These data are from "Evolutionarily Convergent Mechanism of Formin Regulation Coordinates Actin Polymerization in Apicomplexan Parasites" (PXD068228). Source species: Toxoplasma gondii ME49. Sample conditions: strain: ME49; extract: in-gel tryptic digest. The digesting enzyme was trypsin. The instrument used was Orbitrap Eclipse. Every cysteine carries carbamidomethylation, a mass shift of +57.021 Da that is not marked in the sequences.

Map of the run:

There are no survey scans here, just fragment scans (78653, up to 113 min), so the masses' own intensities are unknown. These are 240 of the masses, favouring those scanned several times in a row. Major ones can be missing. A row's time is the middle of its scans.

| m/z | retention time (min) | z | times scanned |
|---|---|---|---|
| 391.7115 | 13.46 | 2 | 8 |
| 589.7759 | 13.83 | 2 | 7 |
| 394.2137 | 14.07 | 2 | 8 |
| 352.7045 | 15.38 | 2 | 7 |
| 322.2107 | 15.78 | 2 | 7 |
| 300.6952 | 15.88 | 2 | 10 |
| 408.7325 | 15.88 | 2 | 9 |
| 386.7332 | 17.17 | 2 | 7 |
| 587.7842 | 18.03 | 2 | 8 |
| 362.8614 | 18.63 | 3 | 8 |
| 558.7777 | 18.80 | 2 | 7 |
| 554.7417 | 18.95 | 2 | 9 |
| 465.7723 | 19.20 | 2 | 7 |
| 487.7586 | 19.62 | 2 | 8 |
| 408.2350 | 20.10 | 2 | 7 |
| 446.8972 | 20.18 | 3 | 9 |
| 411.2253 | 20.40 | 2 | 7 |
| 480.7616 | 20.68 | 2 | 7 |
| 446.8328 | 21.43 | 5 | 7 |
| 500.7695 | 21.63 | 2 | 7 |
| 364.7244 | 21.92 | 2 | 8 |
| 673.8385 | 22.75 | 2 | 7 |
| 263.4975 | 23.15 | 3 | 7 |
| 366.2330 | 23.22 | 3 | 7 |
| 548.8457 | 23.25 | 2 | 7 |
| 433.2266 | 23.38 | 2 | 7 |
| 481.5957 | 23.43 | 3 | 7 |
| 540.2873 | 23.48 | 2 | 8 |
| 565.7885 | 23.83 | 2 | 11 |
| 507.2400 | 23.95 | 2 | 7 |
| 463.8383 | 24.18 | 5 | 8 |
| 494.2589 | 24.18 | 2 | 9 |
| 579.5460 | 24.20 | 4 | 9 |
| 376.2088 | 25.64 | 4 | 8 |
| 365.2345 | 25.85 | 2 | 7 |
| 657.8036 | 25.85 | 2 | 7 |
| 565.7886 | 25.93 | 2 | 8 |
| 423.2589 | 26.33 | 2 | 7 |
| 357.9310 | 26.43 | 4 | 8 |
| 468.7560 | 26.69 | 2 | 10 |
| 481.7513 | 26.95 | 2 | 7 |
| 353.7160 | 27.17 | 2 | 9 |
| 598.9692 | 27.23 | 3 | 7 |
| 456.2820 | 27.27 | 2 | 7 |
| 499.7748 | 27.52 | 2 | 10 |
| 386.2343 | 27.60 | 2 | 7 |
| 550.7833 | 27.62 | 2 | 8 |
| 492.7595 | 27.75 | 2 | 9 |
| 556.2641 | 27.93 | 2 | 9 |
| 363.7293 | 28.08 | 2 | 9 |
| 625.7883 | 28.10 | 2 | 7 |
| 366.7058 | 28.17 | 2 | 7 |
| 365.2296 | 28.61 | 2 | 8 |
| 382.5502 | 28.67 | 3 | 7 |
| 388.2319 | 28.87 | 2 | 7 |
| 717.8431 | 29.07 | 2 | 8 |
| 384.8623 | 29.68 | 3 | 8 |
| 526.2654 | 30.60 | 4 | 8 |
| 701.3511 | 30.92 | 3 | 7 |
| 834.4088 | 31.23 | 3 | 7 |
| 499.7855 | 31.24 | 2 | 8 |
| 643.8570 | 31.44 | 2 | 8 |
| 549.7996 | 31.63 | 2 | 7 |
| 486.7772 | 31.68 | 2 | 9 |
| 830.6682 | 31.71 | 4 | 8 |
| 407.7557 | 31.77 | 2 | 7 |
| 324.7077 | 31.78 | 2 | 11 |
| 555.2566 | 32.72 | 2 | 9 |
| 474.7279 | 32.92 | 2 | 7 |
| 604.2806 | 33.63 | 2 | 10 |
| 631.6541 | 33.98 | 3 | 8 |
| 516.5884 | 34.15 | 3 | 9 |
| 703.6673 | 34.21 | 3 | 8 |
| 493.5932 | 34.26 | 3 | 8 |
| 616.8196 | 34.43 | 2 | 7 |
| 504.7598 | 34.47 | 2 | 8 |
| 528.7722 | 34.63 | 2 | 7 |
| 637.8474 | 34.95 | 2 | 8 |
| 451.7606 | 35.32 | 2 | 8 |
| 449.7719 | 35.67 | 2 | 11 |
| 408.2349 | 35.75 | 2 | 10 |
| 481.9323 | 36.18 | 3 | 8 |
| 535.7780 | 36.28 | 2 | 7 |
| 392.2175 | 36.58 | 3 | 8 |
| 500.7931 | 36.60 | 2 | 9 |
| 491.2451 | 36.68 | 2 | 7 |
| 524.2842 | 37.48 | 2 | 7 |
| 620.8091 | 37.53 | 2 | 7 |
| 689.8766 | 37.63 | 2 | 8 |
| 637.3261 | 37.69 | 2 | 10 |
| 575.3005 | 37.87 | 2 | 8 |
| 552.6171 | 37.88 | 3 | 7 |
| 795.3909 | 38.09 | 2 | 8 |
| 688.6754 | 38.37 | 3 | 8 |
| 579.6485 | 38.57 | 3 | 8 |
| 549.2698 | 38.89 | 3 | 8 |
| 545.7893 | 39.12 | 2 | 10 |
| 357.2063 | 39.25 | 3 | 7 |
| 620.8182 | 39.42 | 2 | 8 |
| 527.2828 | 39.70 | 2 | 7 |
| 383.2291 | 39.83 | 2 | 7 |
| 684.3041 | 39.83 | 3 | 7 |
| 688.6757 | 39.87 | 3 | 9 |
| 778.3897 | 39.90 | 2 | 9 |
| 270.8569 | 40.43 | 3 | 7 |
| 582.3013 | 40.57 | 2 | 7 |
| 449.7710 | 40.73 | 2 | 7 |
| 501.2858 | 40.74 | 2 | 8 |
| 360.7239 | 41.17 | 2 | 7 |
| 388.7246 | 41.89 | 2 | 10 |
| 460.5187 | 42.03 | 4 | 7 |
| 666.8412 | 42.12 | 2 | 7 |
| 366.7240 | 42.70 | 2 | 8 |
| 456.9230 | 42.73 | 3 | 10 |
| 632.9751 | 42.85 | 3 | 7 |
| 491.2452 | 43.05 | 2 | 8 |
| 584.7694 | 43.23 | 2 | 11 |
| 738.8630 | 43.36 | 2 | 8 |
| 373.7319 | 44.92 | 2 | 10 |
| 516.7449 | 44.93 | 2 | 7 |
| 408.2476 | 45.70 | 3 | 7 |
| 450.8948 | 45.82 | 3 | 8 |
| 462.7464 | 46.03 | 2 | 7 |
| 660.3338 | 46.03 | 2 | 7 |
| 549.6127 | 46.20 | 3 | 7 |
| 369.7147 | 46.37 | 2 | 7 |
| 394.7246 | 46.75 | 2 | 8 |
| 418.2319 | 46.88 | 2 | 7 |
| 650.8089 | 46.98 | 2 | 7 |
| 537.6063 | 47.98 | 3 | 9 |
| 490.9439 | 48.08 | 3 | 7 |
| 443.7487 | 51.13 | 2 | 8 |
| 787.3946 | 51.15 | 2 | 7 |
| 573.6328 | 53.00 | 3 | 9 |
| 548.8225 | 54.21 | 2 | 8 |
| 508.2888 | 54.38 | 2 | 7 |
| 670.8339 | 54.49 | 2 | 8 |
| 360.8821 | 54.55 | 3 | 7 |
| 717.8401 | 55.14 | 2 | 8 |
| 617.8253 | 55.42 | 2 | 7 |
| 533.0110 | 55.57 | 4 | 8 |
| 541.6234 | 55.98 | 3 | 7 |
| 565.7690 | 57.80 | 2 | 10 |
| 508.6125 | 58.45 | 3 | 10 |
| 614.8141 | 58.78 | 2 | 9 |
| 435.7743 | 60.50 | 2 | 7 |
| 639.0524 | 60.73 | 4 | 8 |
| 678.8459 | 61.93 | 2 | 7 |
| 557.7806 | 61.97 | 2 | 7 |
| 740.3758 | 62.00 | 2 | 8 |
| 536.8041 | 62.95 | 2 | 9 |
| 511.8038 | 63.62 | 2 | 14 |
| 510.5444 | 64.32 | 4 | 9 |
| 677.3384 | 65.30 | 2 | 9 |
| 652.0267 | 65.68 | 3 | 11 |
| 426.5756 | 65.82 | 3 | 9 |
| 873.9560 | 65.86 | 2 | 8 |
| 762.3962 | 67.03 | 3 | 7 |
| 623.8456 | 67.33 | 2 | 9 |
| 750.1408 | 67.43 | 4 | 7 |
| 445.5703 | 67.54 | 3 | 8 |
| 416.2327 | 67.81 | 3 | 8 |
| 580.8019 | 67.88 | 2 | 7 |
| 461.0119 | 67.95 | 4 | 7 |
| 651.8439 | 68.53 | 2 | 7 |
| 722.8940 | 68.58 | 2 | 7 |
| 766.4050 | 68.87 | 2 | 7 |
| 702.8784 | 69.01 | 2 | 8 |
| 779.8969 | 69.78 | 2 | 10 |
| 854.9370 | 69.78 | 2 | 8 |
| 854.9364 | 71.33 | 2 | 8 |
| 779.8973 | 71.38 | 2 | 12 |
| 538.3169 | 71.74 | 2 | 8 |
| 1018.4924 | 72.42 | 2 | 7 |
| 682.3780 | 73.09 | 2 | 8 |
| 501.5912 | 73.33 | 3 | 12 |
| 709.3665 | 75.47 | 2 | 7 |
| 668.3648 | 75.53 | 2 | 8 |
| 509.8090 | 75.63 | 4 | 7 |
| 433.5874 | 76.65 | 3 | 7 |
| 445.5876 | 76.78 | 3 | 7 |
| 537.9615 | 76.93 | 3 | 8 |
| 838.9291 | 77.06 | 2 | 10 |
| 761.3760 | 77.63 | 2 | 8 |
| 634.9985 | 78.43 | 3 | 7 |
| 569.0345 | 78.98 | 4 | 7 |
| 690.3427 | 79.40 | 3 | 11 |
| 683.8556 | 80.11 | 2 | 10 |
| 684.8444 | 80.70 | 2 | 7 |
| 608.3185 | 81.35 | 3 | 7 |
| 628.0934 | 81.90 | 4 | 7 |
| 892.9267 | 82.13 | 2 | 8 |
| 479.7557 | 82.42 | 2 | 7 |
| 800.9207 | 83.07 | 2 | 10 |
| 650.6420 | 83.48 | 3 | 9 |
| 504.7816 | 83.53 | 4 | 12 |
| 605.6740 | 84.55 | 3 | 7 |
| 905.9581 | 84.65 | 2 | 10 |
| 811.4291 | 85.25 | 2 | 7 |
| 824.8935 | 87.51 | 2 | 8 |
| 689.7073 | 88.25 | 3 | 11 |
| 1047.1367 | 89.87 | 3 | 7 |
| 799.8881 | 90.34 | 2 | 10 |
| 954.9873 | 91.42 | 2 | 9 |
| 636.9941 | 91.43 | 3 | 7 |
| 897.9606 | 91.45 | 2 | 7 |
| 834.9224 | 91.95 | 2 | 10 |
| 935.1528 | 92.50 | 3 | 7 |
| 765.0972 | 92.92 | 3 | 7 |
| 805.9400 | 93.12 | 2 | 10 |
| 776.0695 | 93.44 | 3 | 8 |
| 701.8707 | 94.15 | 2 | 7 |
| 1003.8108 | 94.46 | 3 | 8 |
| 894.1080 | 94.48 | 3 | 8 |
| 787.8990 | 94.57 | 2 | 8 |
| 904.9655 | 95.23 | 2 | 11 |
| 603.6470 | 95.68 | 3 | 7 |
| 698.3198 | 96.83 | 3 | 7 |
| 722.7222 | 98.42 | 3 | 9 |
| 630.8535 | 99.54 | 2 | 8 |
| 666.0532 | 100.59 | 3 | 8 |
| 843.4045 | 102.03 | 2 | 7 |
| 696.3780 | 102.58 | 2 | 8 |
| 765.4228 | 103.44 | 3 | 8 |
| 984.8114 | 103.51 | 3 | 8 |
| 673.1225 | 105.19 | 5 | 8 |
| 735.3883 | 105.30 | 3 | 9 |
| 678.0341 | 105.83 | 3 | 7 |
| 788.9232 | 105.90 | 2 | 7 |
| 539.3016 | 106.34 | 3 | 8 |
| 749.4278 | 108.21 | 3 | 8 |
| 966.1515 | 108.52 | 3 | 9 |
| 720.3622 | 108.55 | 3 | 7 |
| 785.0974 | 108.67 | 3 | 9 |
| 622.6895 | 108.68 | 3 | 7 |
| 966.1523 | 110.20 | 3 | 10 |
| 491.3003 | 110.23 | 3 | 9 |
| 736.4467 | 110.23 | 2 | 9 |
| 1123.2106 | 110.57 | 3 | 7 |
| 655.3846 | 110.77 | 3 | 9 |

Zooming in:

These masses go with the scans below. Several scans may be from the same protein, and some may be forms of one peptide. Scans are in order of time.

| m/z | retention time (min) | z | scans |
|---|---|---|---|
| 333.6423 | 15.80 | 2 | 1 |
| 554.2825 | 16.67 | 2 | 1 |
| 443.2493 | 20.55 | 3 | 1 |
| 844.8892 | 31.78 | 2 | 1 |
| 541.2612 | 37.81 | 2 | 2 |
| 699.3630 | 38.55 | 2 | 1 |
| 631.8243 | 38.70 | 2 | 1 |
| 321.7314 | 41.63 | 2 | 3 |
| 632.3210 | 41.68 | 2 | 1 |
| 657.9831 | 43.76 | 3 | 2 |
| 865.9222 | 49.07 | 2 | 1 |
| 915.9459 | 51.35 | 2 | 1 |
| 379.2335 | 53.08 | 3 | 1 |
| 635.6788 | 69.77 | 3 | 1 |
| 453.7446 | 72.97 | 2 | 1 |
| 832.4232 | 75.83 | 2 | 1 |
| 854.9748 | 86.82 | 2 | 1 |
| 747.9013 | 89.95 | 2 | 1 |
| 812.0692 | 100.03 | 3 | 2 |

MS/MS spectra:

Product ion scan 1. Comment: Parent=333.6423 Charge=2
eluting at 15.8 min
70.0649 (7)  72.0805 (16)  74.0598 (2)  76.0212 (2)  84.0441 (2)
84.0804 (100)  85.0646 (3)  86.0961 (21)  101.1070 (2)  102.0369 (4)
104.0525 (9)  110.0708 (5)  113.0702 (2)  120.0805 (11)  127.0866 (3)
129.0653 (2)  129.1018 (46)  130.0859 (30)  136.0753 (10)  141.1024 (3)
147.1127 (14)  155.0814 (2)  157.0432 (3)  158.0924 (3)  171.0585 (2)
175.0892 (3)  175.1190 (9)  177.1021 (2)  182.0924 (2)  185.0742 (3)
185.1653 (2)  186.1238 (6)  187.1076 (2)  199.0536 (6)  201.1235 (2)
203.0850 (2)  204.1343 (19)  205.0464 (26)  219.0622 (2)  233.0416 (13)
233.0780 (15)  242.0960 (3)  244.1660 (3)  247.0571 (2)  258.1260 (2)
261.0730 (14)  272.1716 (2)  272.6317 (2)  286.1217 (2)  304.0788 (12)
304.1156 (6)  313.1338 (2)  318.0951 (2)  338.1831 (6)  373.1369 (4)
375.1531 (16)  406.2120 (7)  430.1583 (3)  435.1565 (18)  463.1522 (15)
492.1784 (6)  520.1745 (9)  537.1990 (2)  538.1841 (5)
Marked peaks: no assignments
Possible identities: unknown

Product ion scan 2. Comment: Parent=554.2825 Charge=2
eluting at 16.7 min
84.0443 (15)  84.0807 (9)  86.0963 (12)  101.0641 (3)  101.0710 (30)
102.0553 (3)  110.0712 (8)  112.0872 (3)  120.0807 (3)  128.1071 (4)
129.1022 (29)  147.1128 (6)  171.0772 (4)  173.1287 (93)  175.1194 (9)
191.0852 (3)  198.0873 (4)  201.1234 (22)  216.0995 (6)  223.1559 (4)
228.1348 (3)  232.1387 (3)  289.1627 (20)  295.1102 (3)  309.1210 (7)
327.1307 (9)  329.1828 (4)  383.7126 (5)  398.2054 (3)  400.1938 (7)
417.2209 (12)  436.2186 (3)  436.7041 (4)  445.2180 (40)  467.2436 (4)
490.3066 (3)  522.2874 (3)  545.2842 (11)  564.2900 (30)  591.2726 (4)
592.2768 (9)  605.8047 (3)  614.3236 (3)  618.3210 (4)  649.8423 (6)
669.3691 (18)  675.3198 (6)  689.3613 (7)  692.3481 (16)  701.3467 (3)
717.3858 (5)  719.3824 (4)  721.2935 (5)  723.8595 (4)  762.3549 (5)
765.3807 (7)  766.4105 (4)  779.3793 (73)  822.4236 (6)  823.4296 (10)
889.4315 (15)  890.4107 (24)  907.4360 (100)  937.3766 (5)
Marked peaks: 907.44 y8, 173.13 a2, 779.38 y7, 445.22 y8-H2O^2, 564.29 y5, 101.07 Q immonium, 890.41 y8-NH3, 201.12 b2, 289.16 y3, 692.35 y6, 889.43 y8-H2O, 84.04 Q-NH3 immonium, 417.22 y4, 175.12 y1, 400.19 y4-NH3, 216.10 internal-QS, 675.32 y6-NH3, 762.35 y7-NH3, 329.18 b3, 198.09 internal-QS-H2O, 120.08 F immonium, 232.14 y2, 228.13 internal-VQ, 112.09 R-NH3 immonium, 398.21 b4-H2O
Possible identities:
* TVQSQFQGGR [high]
Protein: Uncharacterized protein (TGME49_228150, S8F1C5)

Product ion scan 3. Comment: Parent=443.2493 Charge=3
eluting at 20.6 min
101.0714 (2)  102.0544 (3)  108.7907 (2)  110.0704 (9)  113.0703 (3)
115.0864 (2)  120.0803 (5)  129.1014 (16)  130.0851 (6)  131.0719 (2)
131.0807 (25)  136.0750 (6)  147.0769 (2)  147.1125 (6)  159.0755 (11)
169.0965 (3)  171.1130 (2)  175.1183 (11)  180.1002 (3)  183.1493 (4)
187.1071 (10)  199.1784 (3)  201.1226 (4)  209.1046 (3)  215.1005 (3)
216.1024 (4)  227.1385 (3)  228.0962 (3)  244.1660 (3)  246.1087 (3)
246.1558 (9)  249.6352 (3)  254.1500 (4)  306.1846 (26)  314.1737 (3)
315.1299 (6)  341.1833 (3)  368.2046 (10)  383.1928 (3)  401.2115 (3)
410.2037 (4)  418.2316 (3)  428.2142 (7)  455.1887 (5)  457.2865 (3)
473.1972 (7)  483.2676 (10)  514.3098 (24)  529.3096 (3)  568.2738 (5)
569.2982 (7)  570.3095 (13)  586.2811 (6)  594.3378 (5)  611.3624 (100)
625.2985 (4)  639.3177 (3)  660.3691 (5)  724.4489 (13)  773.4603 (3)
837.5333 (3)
Marked peaks: 611.36 y6, 306.18 y6^2, 131.08 a2, 514.31 y5, 129.10 y1-H2O, 724.45 y7, 159.08 b2, 368.20 internal-PGGR, 473.20 b6-H2O, 130.09 y1-NH3, 315.13 b4-H2O, 586.28 b7-H2O, 147.11 y1, 594.34 y6-NH3, 457.29 y4, 244.17 y2, 246.11 b3, 837.53 y8, 228.10 b3-H2O, 227.14 y2-NH3
Possible identities:
* SASSGTLLPGGRPK [high]
Protein: Uncharacterized protein (TGME49_228150, S8F1C5)

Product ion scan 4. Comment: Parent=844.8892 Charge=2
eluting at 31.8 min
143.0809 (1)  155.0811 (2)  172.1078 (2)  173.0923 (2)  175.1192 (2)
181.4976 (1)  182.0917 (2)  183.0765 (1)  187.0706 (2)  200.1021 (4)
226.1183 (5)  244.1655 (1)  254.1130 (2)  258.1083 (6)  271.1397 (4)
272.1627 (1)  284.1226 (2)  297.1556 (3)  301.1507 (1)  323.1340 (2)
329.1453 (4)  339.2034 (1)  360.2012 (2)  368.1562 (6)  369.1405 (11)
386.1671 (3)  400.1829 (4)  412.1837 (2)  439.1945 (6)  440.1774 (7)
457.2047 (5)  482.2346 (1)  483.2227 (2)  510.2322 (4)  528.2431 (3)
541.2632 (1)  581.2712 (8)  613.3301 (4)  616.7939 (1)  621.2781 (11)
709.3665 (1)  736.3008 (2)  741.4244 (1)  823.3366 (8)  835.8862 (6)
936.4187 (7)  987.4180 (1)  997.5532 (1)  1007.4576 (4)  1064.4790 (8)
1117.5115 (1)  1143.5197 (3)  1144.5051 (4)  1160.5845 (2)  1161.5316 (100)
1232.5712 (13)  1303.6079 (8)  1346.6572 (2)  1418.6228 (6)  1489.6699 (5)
Marked peaks: 1161.53 y12, 1232.57 y13, 369.14 b4-NH3, 621.28 y6, 581.27 y12^2, 1303.61 y14, 823.34 y8, 1064.48 y11, 440.18 b5-NH3, 936.42 y9, 258.11 internal-AAD, 1418.62 y15, 368.16 b4-H2O, 835.89 precursor-H2O^2, 439.19 b5-H2O, 1489.67 y16, 226.12 internal-APG, 457.20 b5, 271.14 b3, 200.10 b2, 1144.51 y12-NH3, 510.23 b6-H2O, 1007.46 y10, 329.15 internal-AADA, 386.17 b4, 1143.52 y12-H2O, 528.24 b6, 297.16 internal-AAPG, 254.11 b3-NH3, 155.08 internal-PG, 736.30 y7, 172.11 a2, 182.09 b2-H2O, 360.20 y4, 175.12 y1, 187.07 internal-AD, 616.79 y13^2, 272.16 internal-ALS, 541.26 internal-PGALSD, 143.08 internal-AA, 339.20 internal-PGAL, 183.08 b2-NH3
Possible identities:
* QAADAAPGALSDCTGGAR [high]
Protein: Uncharacterized protein (TGME49_228150, S8F1C5)

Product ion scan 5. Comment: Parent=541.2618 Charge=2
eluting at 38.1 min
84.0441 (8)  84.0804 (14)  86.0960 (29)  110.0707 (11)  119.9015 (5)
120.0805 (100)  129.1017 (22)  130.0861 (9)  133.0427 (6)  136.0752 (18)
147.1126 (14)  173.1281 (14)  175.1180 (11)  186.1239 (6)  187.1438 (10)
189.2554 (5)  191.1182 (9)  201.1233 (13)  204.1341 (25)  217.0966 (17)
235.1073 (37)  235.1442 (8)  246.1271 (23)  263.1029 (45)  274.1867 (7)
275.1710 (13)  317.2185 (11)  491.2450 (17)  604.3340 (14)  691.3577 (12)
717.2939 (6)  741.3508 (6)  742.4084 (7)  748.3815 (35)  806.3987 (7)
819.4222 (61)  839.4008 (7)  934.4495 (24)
Marked peaks: 120.08 F immonium, 819.42 y9, 263.10 b2, 235.11 a2, 748.38 y8, 86.10 L/I immonium, 204.13 y2, 934.45 y10, 246.13 y5^2, 129.10 y1-H2O, 491.25 y5, 173.13 internal-SL-CO, 604.33 y6, 147.11 y1, 84.08 K-NH3 immonium, 275.17 y3, 201.12 internal-SL, 691.36 y7, 130.09 y1-NH3, 84.04 E-H2O immonium, 186.12 y2-H2O
Possible identities:
* FDAGSLSEAGK [high]
Protein: Uncharacterized protein (TGME49_228150, S8F1C5)

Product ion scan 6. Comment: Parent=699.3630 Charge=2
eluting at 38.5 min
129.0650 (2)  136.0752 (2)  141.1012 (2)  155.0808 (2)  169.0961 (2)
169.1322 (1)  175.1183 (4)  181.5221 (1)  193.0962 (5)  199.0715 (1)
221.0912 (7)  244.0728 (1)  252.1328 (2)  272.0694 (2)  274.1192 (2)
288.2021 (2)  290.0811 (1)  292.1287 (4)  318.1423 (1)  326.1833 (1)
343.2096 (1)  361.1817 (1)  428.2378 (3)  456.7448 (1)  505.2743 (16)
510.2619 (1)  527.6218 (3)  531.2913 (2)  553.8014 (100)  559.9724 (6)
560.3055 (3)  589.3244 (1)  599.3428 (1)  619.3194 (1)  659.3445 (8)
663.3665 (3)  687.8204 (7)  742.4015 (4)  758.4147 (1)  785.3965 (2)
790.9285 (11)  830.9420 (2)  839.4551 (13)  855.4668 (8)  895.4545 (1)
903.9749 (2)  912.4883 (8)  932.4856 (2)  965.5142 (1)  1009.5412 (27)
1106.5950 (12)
Marked peaks: 553.80 y12^2, 1009.54 y11, 505.27 y11^2, 1106.60 y12, 912.49 y10, 659.34 y7, 855.47 y9, 221.09 b2, 193.10 a2, 175.12 y1, 292.13 b3, 428.24 y9^2, 531.29 y5, 169.10 internal-AP, 141.10 internal-AP-CO, 252.13 internal-PPG, 129.07 internal-GA, 136.08 Y immonium, 155.08 internal-PG, 274.12 b3-H2O, 456.74 y10^2, 758.41 y8, 589.32 y13^2, 326.18 y3-NH3, 343.21 y3, 895.45 y10-NH3
Possible identities:
* GYAPPGPVGASTPAR [high]
Protein: Uncharacterized protein (TGME49_228150, S8F1C5)

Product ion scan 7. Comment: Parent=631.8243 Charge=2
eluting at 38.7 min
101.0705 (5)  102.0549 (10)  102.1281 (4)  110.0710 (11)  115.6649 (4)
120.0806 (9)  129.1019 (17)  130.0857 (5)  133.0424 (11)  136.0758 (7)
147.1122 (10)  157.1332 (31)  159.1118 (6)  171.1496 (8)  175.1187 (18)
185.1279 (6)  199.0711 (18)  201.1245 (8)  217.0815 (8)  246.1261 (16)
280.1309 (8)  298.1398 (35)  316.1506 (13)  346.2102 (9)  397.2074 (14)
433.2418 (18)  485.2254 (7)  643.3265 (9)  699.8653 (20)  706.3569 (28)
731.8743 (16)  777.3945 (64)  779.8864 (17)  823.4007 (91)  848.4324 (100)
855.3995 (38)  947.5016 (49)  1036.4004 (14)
Marked peaks: 848.43 y8, 777.39 y7, 947.50 y9, 298.14 b3-H2O, 706.36 y6, 433.24 y4, 199.07 b2-H2O, 129.10 y1-H2O, 397.21 b4-H2O, 316.15 b3, 133.04 C(cam) immonium, 147.11 y1, 102.05 a1, 346.21 y3, 217.08 b2, 201.12 internal-LS, 130.09 y1-NH3, 101.07 Q immonium
Possible identities:
* ESVVAACLSAQK [high]
Protein: Uncharacterized protein (TGME49_228150, S8F1C5)

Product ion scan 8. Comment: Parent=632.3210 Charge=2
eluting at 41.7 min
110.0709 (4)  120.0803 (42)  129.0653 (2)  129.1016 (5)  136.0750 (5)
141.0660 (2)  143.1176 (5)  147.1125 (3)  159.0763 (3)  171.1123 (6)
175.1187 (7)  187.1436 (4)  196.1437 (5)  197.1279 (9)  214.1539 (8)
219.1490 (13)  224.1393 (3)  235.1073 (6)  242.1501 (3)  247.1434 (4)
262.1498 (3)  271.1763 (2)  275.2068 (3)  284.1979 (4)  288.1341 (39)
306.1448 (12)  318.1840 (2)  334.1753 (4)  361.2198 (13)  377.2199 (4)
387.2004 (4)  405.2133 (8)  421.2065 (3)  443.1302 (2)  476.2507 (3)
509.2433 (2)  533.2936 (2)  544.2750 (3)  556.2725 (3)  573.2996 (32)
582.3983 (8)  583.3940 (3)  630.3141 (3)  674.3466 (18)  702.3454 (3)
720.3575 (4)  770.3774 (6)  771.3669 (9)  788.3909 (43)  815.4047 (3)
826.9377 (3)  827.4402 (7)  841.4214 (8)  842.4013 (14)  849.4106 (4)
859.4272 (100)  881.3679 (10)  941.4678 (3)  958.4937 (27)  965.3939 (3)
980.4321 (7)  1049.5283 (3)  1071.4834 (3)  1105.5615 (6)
Marked peaks: 859.43 y8, 788.39 b8, 120.08 F immonium, 288.13 b3-H2O, 573.30 y5, 958.49 y9, 674.35 y6, 842.40 y8-NH3, 361.22 y3, 219.15 internal-FV-CO, 306.14 b3, 771.37 b8-NH3, 841.42 y8-H2O, 405.21 b4, 175.12 y1, 171.11 internal-VA, 770.38 b8-H2O, 1105.56 y10, 235.11 internal-SF, 143.12 internal-VA-CO, 247.14 internal-FV, 334.18 internal-SFV, 377.22 a4, 387.20 b4-H2O, 159.08 b2, 476.25 b5, 262.15 y2, 556.27 y5-NH3, 941.47 y9-NH3, 544.28 y10-H2O^2, 318.18 internal-FVA, 141.07 b2-H2O
Possible identities:
* ASFVANTPDVSR [high]
Protein: Uncharacterized protein (TGME49_228150, S8F1C5)

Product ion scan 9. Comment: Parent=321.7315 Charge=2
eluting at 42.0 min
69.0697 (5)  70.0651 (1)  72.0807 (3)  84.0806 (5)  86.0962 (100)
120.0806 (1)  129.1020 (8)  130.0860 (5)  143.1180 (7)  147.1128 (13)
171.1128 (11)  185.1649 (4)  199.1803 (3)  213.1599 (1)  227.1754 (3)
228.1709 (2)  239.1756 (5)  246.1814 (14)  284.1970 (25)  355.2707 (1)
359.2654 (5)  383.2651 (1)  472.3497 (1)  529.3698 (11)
Marked peaks: no assignments
Possible identities: unknown

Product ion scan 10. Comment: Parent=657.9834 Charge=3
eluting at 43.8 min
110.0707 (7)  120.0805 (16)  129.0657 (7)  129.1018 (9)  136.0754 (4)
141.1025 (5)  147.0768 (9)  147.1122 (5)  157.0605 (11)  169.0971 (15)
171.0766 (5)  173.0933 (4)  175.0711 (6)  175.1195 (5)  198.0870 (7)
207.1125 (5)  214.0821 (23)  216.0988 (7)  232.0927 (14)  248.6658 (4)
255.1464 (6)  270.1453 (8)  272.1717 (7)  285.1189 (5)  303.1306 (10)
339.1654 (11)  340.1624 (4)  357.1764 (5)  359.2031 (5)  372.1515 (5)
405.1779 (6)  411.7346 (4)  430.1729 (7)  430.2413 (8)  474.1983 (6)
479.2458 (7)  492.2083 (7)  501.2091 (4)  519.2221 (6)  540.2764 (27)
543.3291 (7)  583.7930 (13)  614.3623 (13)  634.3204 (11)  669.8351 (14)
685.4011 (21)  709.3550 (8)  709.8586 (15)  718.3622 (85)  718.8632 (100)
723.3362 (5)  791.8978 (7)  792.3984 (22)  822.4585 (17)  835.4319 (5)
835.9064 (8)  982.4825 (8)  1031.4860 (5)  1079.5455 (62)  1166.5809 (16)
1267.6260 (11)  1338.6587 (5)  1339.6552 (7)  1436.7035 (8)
Marked peaks: 718.86 y14^2 iso1, 718.36 y14^2, 1079.55 y10, 540.28 y10^2, 214.08 b3-H2O, 685.40 y7, 822.46 y8, 120.08 F immonium, 1166.58 y11, 709.86 y14-NH3^2, 169.10 internal-PA, 232.09 b3, 669.84 y13^2, 583.79 y11^2, 614.36 y6, 157.06 b2-H2O, 1267.63 y12, 634.32 y12^2, 303.13 b4, 147.08 a2, 709.36 y14-H2O^2, 430.24 y4, 270.15 internal-PAT, 982.48 y9, 198.09 internal-SGA-H2O, 272.17 y2, 216.10 internal-SGA, 791.90 y15^2, 1339.66 y13 iso1, 543.33 y5, 129.07 internal-GA, 110.07 H immonium, 175.07 b2, 519.22 b6-H2O, 255.15 y2-NH3, 372.15 b5-H2O, 359.20 y3, 357.18 internal-PATS, 1338.66 y13, 207.11 y4-NH3^2, 175.12 y1, 141.10 internal-PA-CO, 285.12 b4-H2O, 411.73 y8^2, 173.09 internal-AT
Possible identities:
* SSGASFPATSPCHAALASPR [high]
Protein: GPI ethanolamine phosphate transferase 2 C-terminal domain-containing protein (TGME49_224920, S8EX92)

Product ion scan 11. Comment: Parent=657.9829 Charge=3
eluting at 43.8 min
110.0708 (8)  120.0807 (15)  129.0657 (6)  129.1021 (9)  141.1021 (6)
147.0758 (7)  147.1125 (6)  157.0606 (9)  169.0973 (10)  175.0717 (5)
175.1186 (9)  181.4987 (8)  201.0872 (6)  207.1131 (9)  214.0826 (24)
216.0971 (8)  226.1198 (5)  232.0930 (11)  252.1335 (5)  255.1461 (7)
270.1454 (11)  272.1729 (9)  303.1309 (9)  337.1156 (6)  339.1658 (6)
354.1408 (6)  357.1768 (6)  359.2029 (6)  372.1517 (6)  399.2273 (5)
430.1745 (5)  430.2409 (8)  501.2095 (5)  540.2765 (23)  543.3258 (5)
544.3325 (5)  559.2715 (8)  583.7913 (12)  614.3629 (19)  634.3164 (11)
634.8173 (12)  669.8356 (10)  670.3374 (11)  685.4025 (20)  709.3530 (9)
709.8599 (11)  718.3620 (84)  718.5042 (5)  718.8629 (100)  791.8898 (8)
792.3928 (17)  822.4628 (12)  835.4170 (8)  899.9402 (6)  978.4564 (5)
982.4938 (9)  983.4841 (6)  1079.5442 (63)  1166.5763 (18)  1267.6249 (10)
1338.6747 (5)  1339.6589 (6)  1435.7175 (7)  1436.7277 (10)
Same precursor as scan 10 and at about the same time. The peaks in common include that scan's y11, y11^2, y12, y12^2, y13, y13^2, y14^2 and y15^2.
Marked peaks: 718.86 y14^2 iso1, 718.36 y14^2, 1079.54 y10, 214.08 b3-H2O, 540.28 y10^2, 685.40 y7, 614.36 y6, 1166.58 y11, 120.08 F immonium, 583.79 y11^2, 822.46 y8, 634.82 y12^2 iso1, 232.09 b3, 270.15 internal-PAT, 670.34 y13^2 iso1, 709.86 y14-H2O^2 iso1, 634.32 y12^2, 1267.62 y12, 669.84 y13^2, 1436.73 y14 iso1, 169.10 internal-PA, 709.35 y14-H2O^2, 175.12 y1, 982.49 y9, 303.13 b4, 207.11 y4-NH3^2, 157.06 b2-H2O, 272.17 y2, 430.24 y4, 110.07 H immonium, 835.42 y16^2, 216.10 internal-SGA, 791.89 y15^2, 1435.72 y14, 255.15 y2-NH3, 147.08 a2, 129.07 internal-GA, 357.18 internal-PATS, 359.20 y3, 372.15 b5-H2O, 141.10 internal-PA-CO, 1338.67 y13, 175.07 b2, 252.13 internal-PAT-H2O, 543.33 y5
Possible identities:
* SSGASFPATSPCHAALASPR [high]
Protein: GPI ethanolamine phosphate transferase 2 C-terminal domain-containing protein (TGME49_224920, S8EX92)

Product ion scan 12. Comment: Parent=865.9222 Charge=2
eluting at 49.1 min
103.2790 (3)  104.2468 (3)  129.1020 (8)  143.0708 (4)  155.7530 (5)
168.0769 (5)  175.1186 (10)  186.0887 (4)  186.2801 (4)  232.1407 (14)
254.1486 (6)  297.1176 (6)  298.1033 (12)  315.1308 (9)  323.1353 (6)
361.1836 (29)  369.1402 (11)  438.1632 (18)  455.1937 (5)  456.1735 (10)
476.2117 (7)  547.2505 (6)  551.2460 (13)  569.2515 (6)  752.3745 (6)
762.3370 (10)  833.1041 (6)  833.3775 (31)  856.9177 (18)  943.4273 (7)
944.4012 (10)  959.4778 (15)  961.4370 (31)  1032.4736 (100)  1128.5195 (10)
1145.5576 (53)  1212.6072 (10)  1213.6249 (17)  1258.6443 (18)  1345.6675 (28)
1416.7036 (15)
Marked peaks: 1032.47 y10, 1145.56 y11, 833.38 y8, 961.44 y9, 361.18 y3, 1345.67 y13, 856.92 precursor-H2O^2, 1258.64 y12, 1416.70 y14, 232.14 y2, 298.10 b3-NH3, 369.14 b4-NH3, 944.40 y9-NH3, 762.34 y7, 456.17 b5-NH3, 175.12 y1, 1128.52 y11-NH3, 315.13 b3, 476.21 y4, 943.43 y9-H2O, 547.25 y5, 297.12 b3-H2O, 569.25 b6-NH3, 455.19 b5-H2O, 168.08 b2-H2O, 186.09 b2
Possible identities:
* QGEASLLAQANTADEGR [high]
Protein: GPI ethanolamine phosphate transferase 2 C-terminal domain-containing protein (TGME49_224920, S8EX92)

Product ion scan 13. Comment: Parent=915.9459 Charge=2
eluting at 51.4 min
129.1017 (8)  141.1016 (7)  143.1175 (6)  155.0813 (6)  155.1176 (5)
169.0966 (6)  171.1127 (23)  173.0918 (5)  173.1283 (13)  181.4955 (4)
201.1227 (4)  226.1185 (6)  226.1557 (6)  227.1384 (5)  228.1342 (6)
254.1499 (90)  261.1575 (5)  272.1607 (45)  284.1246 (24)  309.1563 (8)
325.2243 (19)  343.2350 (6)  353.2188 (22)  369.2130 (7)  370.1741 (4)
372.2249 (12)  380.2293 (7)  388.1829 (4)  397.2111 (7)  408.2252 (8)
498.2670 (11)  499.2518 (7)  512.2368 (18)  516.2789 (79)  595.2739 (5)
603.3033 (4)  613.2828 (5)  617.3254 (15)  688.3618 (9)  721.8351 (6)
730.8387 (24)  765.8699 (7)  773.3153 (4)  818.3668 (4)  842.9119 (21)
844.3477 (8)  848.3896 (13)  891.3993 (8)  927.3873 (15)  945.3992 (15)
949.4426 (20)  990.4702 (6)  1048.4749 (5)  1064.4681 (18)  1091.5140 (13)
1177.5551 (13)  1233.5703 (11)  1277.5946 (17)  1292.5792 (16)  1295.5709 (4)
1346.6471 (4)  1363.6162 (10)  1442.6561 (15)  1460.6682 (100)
Marked peaks: 1460.67 y14, 254.15 b3-H2O, 516.28 y5, 272.16 b3, 730.84 y14^2, 284.12 internal-PAD, 171.11 b2, 353.22 b4-H2O, 949.44 y9, 1064.47 y10, 512.24 internal-PADLD, 1292.58 y12, 617.33 y6, 1442.66 y14-H2O, 173.13 internal-TV-CO, 1177.56 y11, 848.39 y8, 498.27 y5-H2O, 1363.62 y13, 688.36 y7, 129.10 y1-H2O, 141.10 internal-PA-CO, 369.21 internal-ATVP, 397.21 internal-PADL, 499.25 y5-NH3, 155.08 internal-PG, 143.12 a2, 169.10 internal-PA, 721.84 y14-H2O^2, 613.28 internal-PADLDT, 261.16 y2, 173.09 internal-AT, 201.12 internal-TV, 370.17 internal-PGTN
Possible identities:
* VATVPADLDTCATPGTNK [high]
Protein: Uncharacterized protein (TGME49_228150, S8F1C5)

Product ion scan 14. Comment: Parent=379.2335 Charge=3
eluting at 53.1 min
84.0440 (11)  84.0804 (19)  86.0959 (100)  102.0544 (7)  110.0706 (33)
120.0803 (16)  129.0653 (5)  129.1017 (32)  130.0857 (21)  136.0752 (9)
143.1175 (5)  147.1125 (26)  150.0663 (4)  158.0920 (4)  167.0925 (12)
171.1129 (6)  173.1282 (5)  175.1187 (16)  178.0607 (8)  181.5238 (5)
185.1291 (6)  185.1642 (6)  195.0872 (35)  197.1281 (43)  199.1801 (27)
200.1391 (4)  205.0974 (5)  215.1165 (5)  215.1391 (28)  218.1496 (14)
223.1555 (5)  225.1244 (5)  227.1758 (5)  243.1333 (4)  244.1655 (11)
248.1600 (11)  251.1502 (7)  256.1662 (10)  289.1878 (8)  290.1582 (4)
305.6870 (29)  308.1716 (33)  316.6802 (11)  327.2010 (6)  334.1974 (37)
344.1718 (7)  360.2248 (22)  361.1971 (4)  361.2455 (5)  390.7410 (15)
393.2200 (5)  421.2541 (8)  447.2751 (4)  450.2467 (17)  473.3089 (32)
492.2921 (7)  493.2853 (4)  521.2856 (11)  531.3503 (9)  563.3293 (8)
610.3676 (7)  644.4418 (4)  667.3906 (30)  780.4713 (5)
Marked peaks: 86.10 L/I immonium, 334.20 y7^2, 195.09 internal-GH, 308.17 internal-LGH, 110.07 H immonium, 473.31 y5, 129.10 y1-H2O, 667.39 y7, 305.69 y6^2, 215.14 a2, 199.18 internal-LL-CO, 147.11 y1, 360.22 y4, 130.09 y1-NH3, 84.08 K-NH3 immonium, 390.74 y8^2, 218.15 y2, 167.09 internal-GH-CO, 84.04 E-H2O immonium, 256.17 internal-LAA, 421.25 internal-LLGH, 289.19 y3, 610.37 y6, 251.15 internal-HL, 102.05 a1, 185.13 internal-LA, 327.20 internal-LAAA, 171.11 internal-LG, 227.18 internal-LL, 143.12 internal-LG-CO, 780.47 y8, 223.16 internal-HL-CO, 225.12 b2-H2O, 200.14 y2-H2O, 243.13 b2
Possible identities:
* ELLLGHLAAAK [high]
Protein: Uncharacterized protein (TGME49_228150, S8F1C5)

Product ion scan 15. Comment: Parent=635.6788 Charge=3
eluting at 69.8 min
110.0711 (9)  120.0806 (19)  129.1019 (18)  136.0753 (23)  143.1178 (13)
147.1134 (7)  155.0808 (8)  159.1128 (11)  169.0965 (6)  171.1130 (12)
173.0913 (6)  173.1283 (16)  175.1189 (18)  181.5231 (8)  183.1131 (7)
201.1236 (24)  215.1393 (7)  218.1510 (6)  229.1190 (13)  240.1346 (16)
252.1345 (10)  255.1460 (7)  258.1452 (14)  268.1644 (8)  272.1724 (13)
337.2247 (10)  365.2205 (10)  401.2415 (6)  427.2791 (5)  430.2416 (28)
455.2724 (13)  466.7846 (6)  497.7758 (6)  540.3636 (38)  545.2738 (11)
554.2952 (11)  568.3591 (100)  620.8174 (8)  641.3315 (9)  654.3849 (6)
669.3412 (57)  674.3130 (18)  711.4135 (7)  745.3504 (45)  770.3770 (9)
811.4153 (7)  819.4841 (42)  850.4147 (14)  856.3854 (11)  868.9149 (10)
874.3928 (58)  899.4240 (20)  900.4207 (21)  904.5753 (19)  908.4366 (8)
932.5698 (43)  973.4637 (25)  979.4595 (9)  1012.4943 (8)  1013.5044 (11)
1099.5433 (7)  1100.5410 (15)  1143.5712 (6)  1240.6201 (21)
Marked peaks: 568.36 b6, 874.39 y8, 669.34 y13^2, 745.35 y7, 932.57 b10, 819.48 b9, 540.36 a6, 430.24 y4, 973.46 y9, 201.12 internal-VE-CO, 1240.62 y12, 904.58 a10, 674.31 y6, 175.12 y1, 229.12 internal-VE, 455.27 b5, 272.17 y2, 545.27 y5, 856.39 y8-H2O, 365.22 internal-IPPG, 252.13 internal-PPG, 268.16 internal-PGL, 620.82 y12^2, 155.08 internal-PG, 255.15 y2-NH3, 1143.57 y11, 466.78 b10^2, 401.24 b9-H2O^2, 169.10 internal-AP, 427.28 a5
Possible identities:
* RAGGLIPPGLVEAEDSAPR [high]
Protein: Uncharacterized protein (TGME49_228150, S8F1C5)
Probable second peptide in the scan: GLSIEESPYFK (2+), giving 147.11 y1, 171.11 b2, 258.15 b3, 554.30 y4, 641.33 y5, 770.38 y6

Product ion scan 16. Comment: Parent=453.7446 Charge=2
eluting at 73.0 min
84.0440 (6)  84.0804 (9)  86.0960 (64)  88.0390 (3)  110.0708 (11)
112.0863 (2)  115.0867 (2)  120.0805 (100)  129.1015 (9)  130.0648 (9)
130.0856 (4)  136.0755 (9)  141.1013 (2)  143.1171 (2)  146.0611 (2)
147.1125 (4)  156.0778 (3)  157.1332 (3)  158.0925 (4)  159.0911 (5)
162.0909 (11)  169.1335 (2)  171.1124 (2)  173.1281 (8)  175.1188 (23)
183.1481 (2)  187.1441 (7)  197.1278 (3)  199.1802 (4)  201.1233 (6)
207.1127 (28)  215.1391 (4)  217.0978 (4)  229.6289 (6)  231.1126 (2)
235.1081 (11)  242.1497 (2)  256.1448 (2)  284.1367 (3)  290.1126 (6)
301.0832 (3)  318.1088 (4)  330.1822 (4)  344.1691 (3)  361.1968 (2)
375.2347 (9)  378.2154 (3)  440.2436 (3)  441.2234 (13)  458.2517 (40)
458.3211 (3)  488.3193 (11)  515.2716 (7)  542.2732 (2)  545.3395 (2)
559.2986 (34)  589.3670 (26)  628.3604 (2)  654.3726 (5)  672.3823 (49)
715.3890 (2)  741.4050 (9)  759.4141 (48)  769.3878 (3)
Marked peaks: 120.08 F immonium, 86.10 L/I immonium, 672.38 y5, 759.41 y6, 458.25 y3, 559.30 y4, 207.11 a2, 175.12 y1, 441.22 y3-NH3, 235.11 b2, 741.41 y6-H2O, 173.13 internal-SL-CO, 187.14 internal-LT-CO, 201.12 internal-SL, 159.09 W immonium, 654.37 y5-H2O, 217.10 b2-H2O, 215.14 internal-LT, 158.09 y1-NH3, 330.18 b3-H2O, 197.13 internal-LT-H2O, 284.14 internal-PW, 344.17 y2-NH3, 440.24 y3-H2O, 256.14 internal-PW-CO, 112.09 R-NH3 immonium, 361.20 y2, 542.27 y4-NH3
Possible identities:
* FSLTPWR [high]
Protein: GPI ethanolamine phosphate transferase 2 C-terminal domain-containing protein (TGME49_224920, S8EX92)

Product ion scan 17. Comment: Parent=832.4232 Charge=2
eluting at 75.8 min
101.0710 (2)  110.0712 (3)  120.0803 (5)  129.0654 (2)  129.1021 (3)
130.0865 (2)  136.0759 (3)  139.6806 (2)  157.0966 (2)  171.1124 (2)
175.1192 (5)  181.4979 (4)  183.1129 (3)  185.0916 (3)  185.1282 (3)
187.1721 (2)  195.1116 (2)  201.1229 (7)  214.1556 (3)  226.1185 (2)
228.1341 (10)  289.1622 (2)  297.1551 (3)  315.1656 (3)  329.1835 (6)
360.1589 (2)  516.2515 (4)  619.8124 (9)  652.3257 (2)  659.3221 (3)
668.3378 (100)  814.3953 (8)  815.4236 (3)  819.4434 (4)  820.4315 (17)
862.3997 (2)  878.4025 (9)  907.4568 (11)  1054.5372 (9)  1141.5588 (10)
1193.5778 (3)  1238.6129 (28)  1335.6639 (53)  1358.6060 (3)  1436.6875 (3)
Marked peaks: 668.34 y12^2, 1335.66 y12, 1238.61 y11, 820.43 y7, 907.46 y8, 228.13 b3, 1141.56 y10, 619.81 y11^2, 1054.54 y9, 201.12 internal-VT, 329.18 b4, 175.12 y1, 120.08 F immonium, 659.32 y12-H2O^2, 185.09 internal-PS, 183.11 internal-VT-H2O, 136.08 Y immonium, 171.11 internal-AV, 157.10 internal-PS-CO, 129.07 b2, 289.16 y2, 195.11 internal-PP, 101.07 a2
Possible identities:
* GAVTPPSFSPASLYNR [high]
Protein: Uncharacterized protein (TGME49_228150, S8F1C5)

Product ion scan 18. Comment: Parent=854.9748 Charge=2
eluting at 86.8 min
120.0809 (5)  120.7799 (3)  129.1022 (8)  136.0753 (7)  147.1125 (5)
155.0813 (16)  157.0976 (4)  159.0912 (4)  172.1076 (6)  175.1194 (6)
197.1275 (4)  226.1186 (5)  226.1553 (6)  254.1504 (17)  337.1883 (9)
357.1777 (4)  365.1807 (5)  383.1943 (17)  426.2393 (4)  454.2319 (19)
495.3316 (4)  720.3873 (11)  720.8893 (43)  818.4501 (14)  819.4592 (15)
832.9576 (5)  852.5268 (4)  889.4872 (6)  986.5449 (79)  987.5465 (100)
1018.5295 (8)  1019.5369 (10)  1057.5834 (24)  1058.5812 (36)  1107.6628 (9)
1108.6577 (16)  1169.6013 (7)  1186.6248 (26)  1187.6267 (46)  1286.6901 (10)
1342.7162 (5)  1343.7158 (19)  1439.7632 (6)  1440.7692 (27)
Marked peaks: 986.54 y9, 1186.62 y11, 1057.58 y10, 454.23 internal-PGVEA, 383.19 internal-PGVE, 254.15 internal-PGV, 819.46 y7 iso1, 818.45 y7, 720.39 y14^2, 337.19 internal-APAP, 129.10 a2, 1169.60 y11-NH3, 1439.76 y14, 175.12 y1, 889.49 y8, 120.08 F immonium, 1342.72 y13, 357.18 internal-GVEA, 157.10 b2
Possible identities:
* VGLPGVEAPAPQLTFGR [high]
Protein: Uncharacterized protein (TGME49_228150, S8F1C5)

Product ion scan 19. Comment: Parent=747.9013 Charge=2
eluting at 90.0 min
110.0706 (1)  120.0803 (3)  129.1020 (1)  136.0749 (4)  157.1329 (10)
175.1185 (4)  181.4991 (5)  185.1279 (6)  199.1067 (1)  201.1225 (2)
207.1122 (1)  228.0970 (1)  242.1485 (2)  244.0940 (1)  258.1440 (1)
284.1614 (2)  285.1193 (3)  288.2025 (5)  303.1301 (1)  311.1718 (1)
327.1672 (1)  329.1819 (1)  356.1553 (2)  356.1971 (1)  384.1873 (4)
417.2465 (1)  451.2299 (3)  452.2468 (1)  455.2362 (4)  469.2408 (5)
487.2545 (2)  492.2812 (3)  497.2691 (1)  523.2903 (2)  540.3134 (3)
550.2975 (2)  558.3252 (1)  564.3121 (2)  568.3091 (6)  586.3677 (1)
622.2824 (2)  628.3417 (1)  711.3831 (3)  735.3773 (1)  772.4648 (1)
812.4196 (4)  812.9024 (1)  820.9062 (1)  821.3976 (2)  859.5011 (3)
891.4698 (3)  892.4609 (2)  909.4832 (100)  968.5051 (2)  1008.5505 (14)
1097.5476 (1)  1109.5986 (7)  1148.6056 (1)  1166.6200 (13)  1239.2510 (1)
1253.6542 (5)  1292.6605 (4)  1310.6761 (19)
Marked peaks: 909.48 y7, 1310.68 y12, 1008.55 y8, 1166.62 y10, 157.13 a2, 1109.60 y9, 568.31 b7-H2O, 185.13 b2, 288.20 y2, 1253.65 y11, 469.24 b6-H2O, 812.42 y6, 175.12 y1, 1292.66 y12-H2O, 120.08 F immonium, 711.38 y5, 891.47 y7-H2O, 201.12 internal-TV, 242.15 b3, 564.31 y4, 892.46 y7-NH3, 487.25 b6, 622.28 internal-PTFFE, 329.18 b4, 199.11 internal-PT, 258.14 internal-LGS, 1148.61 y10-H2O, 303.13 internal-GSGT, 311.17 b4-H2O, 417.25 y3
Possible identities:
* ALGSGTVPTFFEIR [high]
Protein: GPI ethanolamine phosphate transferase 2 C-terminal domain-containing protein (TGME49_224920, S8EX92)

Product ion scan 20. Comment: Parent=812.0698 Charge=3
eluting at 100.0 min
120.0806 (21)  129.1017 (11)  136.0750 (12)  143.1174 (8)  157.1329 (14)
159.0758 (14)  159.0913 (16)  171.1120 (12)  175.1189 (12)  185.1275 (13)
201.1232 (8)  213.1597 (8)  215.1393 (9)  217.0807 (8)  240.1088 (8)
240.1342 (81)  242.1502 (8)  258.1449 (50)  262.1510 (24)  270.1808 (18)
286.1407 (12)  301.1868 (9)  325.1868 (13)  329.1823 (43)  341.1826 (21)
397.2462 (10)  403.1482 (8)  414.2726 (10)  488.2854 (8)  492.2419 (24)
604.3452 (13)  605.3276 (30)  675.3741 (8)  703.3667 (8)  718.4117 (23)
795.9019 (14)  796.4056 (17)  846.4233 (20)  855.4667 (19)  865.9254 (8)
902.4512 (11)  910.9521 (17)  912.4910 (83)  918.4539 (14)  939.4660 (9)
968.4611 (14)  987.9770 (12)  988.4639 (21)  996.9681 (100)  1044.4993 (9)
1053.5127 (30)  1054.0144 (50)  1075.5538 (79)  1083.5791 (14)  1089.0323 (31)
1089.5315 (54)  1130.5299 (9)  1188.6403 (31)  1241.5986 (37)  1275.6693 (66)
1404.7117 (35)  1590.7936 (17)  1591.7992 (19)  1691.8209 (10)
Marked peaks: 996.97 y17^2, 912.49 y8, 240.13 b3-H2O, 1075.55 y9, 1275.67 y11, 1089.53 y19^2 iso1, 258.14 b3, 1054.01 y18^2 iso1, 329.18 b4, 1404.71 y12, 1089.03 y19^2, 1188.64 y10, 605.33 y5, 1053.51 y18^2, 262.15 y2, 492.24 y4, 718.41 y6, 988.46 y17-NH3^2, 846.42 y14^2, 1591.80 y13 iso1, 855.47 y7, 1590.79 y13, 796.41 y13^2 iso1, 910.95 y15^2, 159.09 W immonium, 968.46 y16^2, 157.13 internal-AL-CO, 159.08 b2, 795.90 y13^2, 185.13 internal-AL, 286.14 internal-LGD, 175.12 y1, 171.11 internal-VA, 136.08 Y immonium, 215.14 internal-LT, 1044.50 y18-H2O^2, 301.19 a4, 201.12 internal-SL, 242.15 internal-ALG, 143.12 internal-VA-CO, 403.15 internal-GDET, 217.08 internal-ES
Possible identities:
* ASVALGDETWESLYGHLLTESR [high]
Protein: GPI ethanolamine phosphate transferase 2 C-terminal domain-containing protein (TGME49_224920, S8EX92)

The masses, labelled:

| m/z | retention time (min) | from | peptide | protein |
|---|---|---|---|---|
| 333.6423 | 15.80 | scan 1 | unassigned | - |
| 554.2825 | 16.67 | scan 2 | TVQSQFQGGR | Uncharacterized protein (S8F1C5) |
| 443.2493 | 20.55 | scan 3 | SASSGTLLPGGRPK | Uncharacterized protein (S8F1C5) |
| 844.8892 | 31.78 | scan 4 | QAADAAPGALSDCTGGAR | Uncharacterized protein (S8F1C5) |
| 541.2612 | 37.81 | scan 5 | FDAGSLSEAGK | Uncharacterized protein (S8F1C5) |
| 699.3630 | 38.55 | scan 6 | GYAPPGPVGASTPAR | Uncharacterized protein (S8F1C5) |
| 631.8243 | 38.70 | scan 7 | ESVVAACLSAQK | Uncharacterized protein (S8F1C5) |
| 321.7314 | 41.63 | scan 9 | unassigned | - |
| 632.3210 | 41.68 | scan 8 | ASFVANTPDVSR | Uncharacterized protein (S8F1C5) |
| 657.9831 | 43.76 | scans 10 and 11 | SSGASFPATSPCHAALASPR | GPI ethanolamine phosphate transferase 2 C-terminal domain-containing protein (S8EX92) |
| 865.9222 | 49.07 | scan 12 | QGEASLLAQANTADEGR | GPI ethanolamine phosphate transferase 2 C-terminal domain-containing protein (S8EX92) |
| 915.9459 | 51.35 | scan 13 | VATVPADLDTCATPGTNK | Uncharacterized protein (S8F1C5) |
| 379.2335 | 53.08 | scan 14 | ELLLGHLAAAK | Uncharacterized protein (S8F1C5) |
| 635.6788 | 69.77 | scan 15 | RAGGLIPPGLVEAEDSAPR | Uncharacterized protein (S8F1C5) |
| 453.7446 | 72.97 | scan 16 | FSLTPWR | GPI ethanolamine phosphate transferase 2 C-terminal domain-containing protein (S8EX92) |
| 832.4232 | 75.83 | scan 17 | GAVTPPSFSPASLYNR | Uncharacterized protein (S8F1C5) |
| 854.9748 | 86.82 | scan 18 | VGLPGVEAPAPQLTFGR | Uncharacterized protein (S8F1C5) |
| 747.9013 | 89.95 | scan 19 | ALGSGTVPTFFEIR | GPI ethanolamine phosphate transferase 2 C-terminal domain-containing protein (S8EX92) |
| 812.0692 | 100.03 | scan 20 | ASVALGDETWESLYGHLLTESR | GPI ethanolamine phosphate transferase 2 C-terminal domain-containing protein (S8EX92) |

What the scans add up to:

- Scans 2, 3, 4, 5, 6, 7, 8, 13, 14, 15, 17 and 18: 12 peptides of Uncharacterized protein (TGME49_228150, S8F1C5). These scans cover residues 172-190, 329-344, 566-580, 592-601, 704-715, 892-905, 1428-1438, 1535-1546, 1591-1608, 1679-1695, 1722-1732 and 1923-1940 of its 2115 residues.
- Scans 10, 11, 12, 16, 19 and 20: 5 peptides of GPI ethanolamine phosphate transferase 2 C-terminal domain-containing protein (TGME49_224920, S8EX92). These scans cover residues 173-179, 285-298, 321-342, 942-961 and 1660-1676 of its 1759 residues.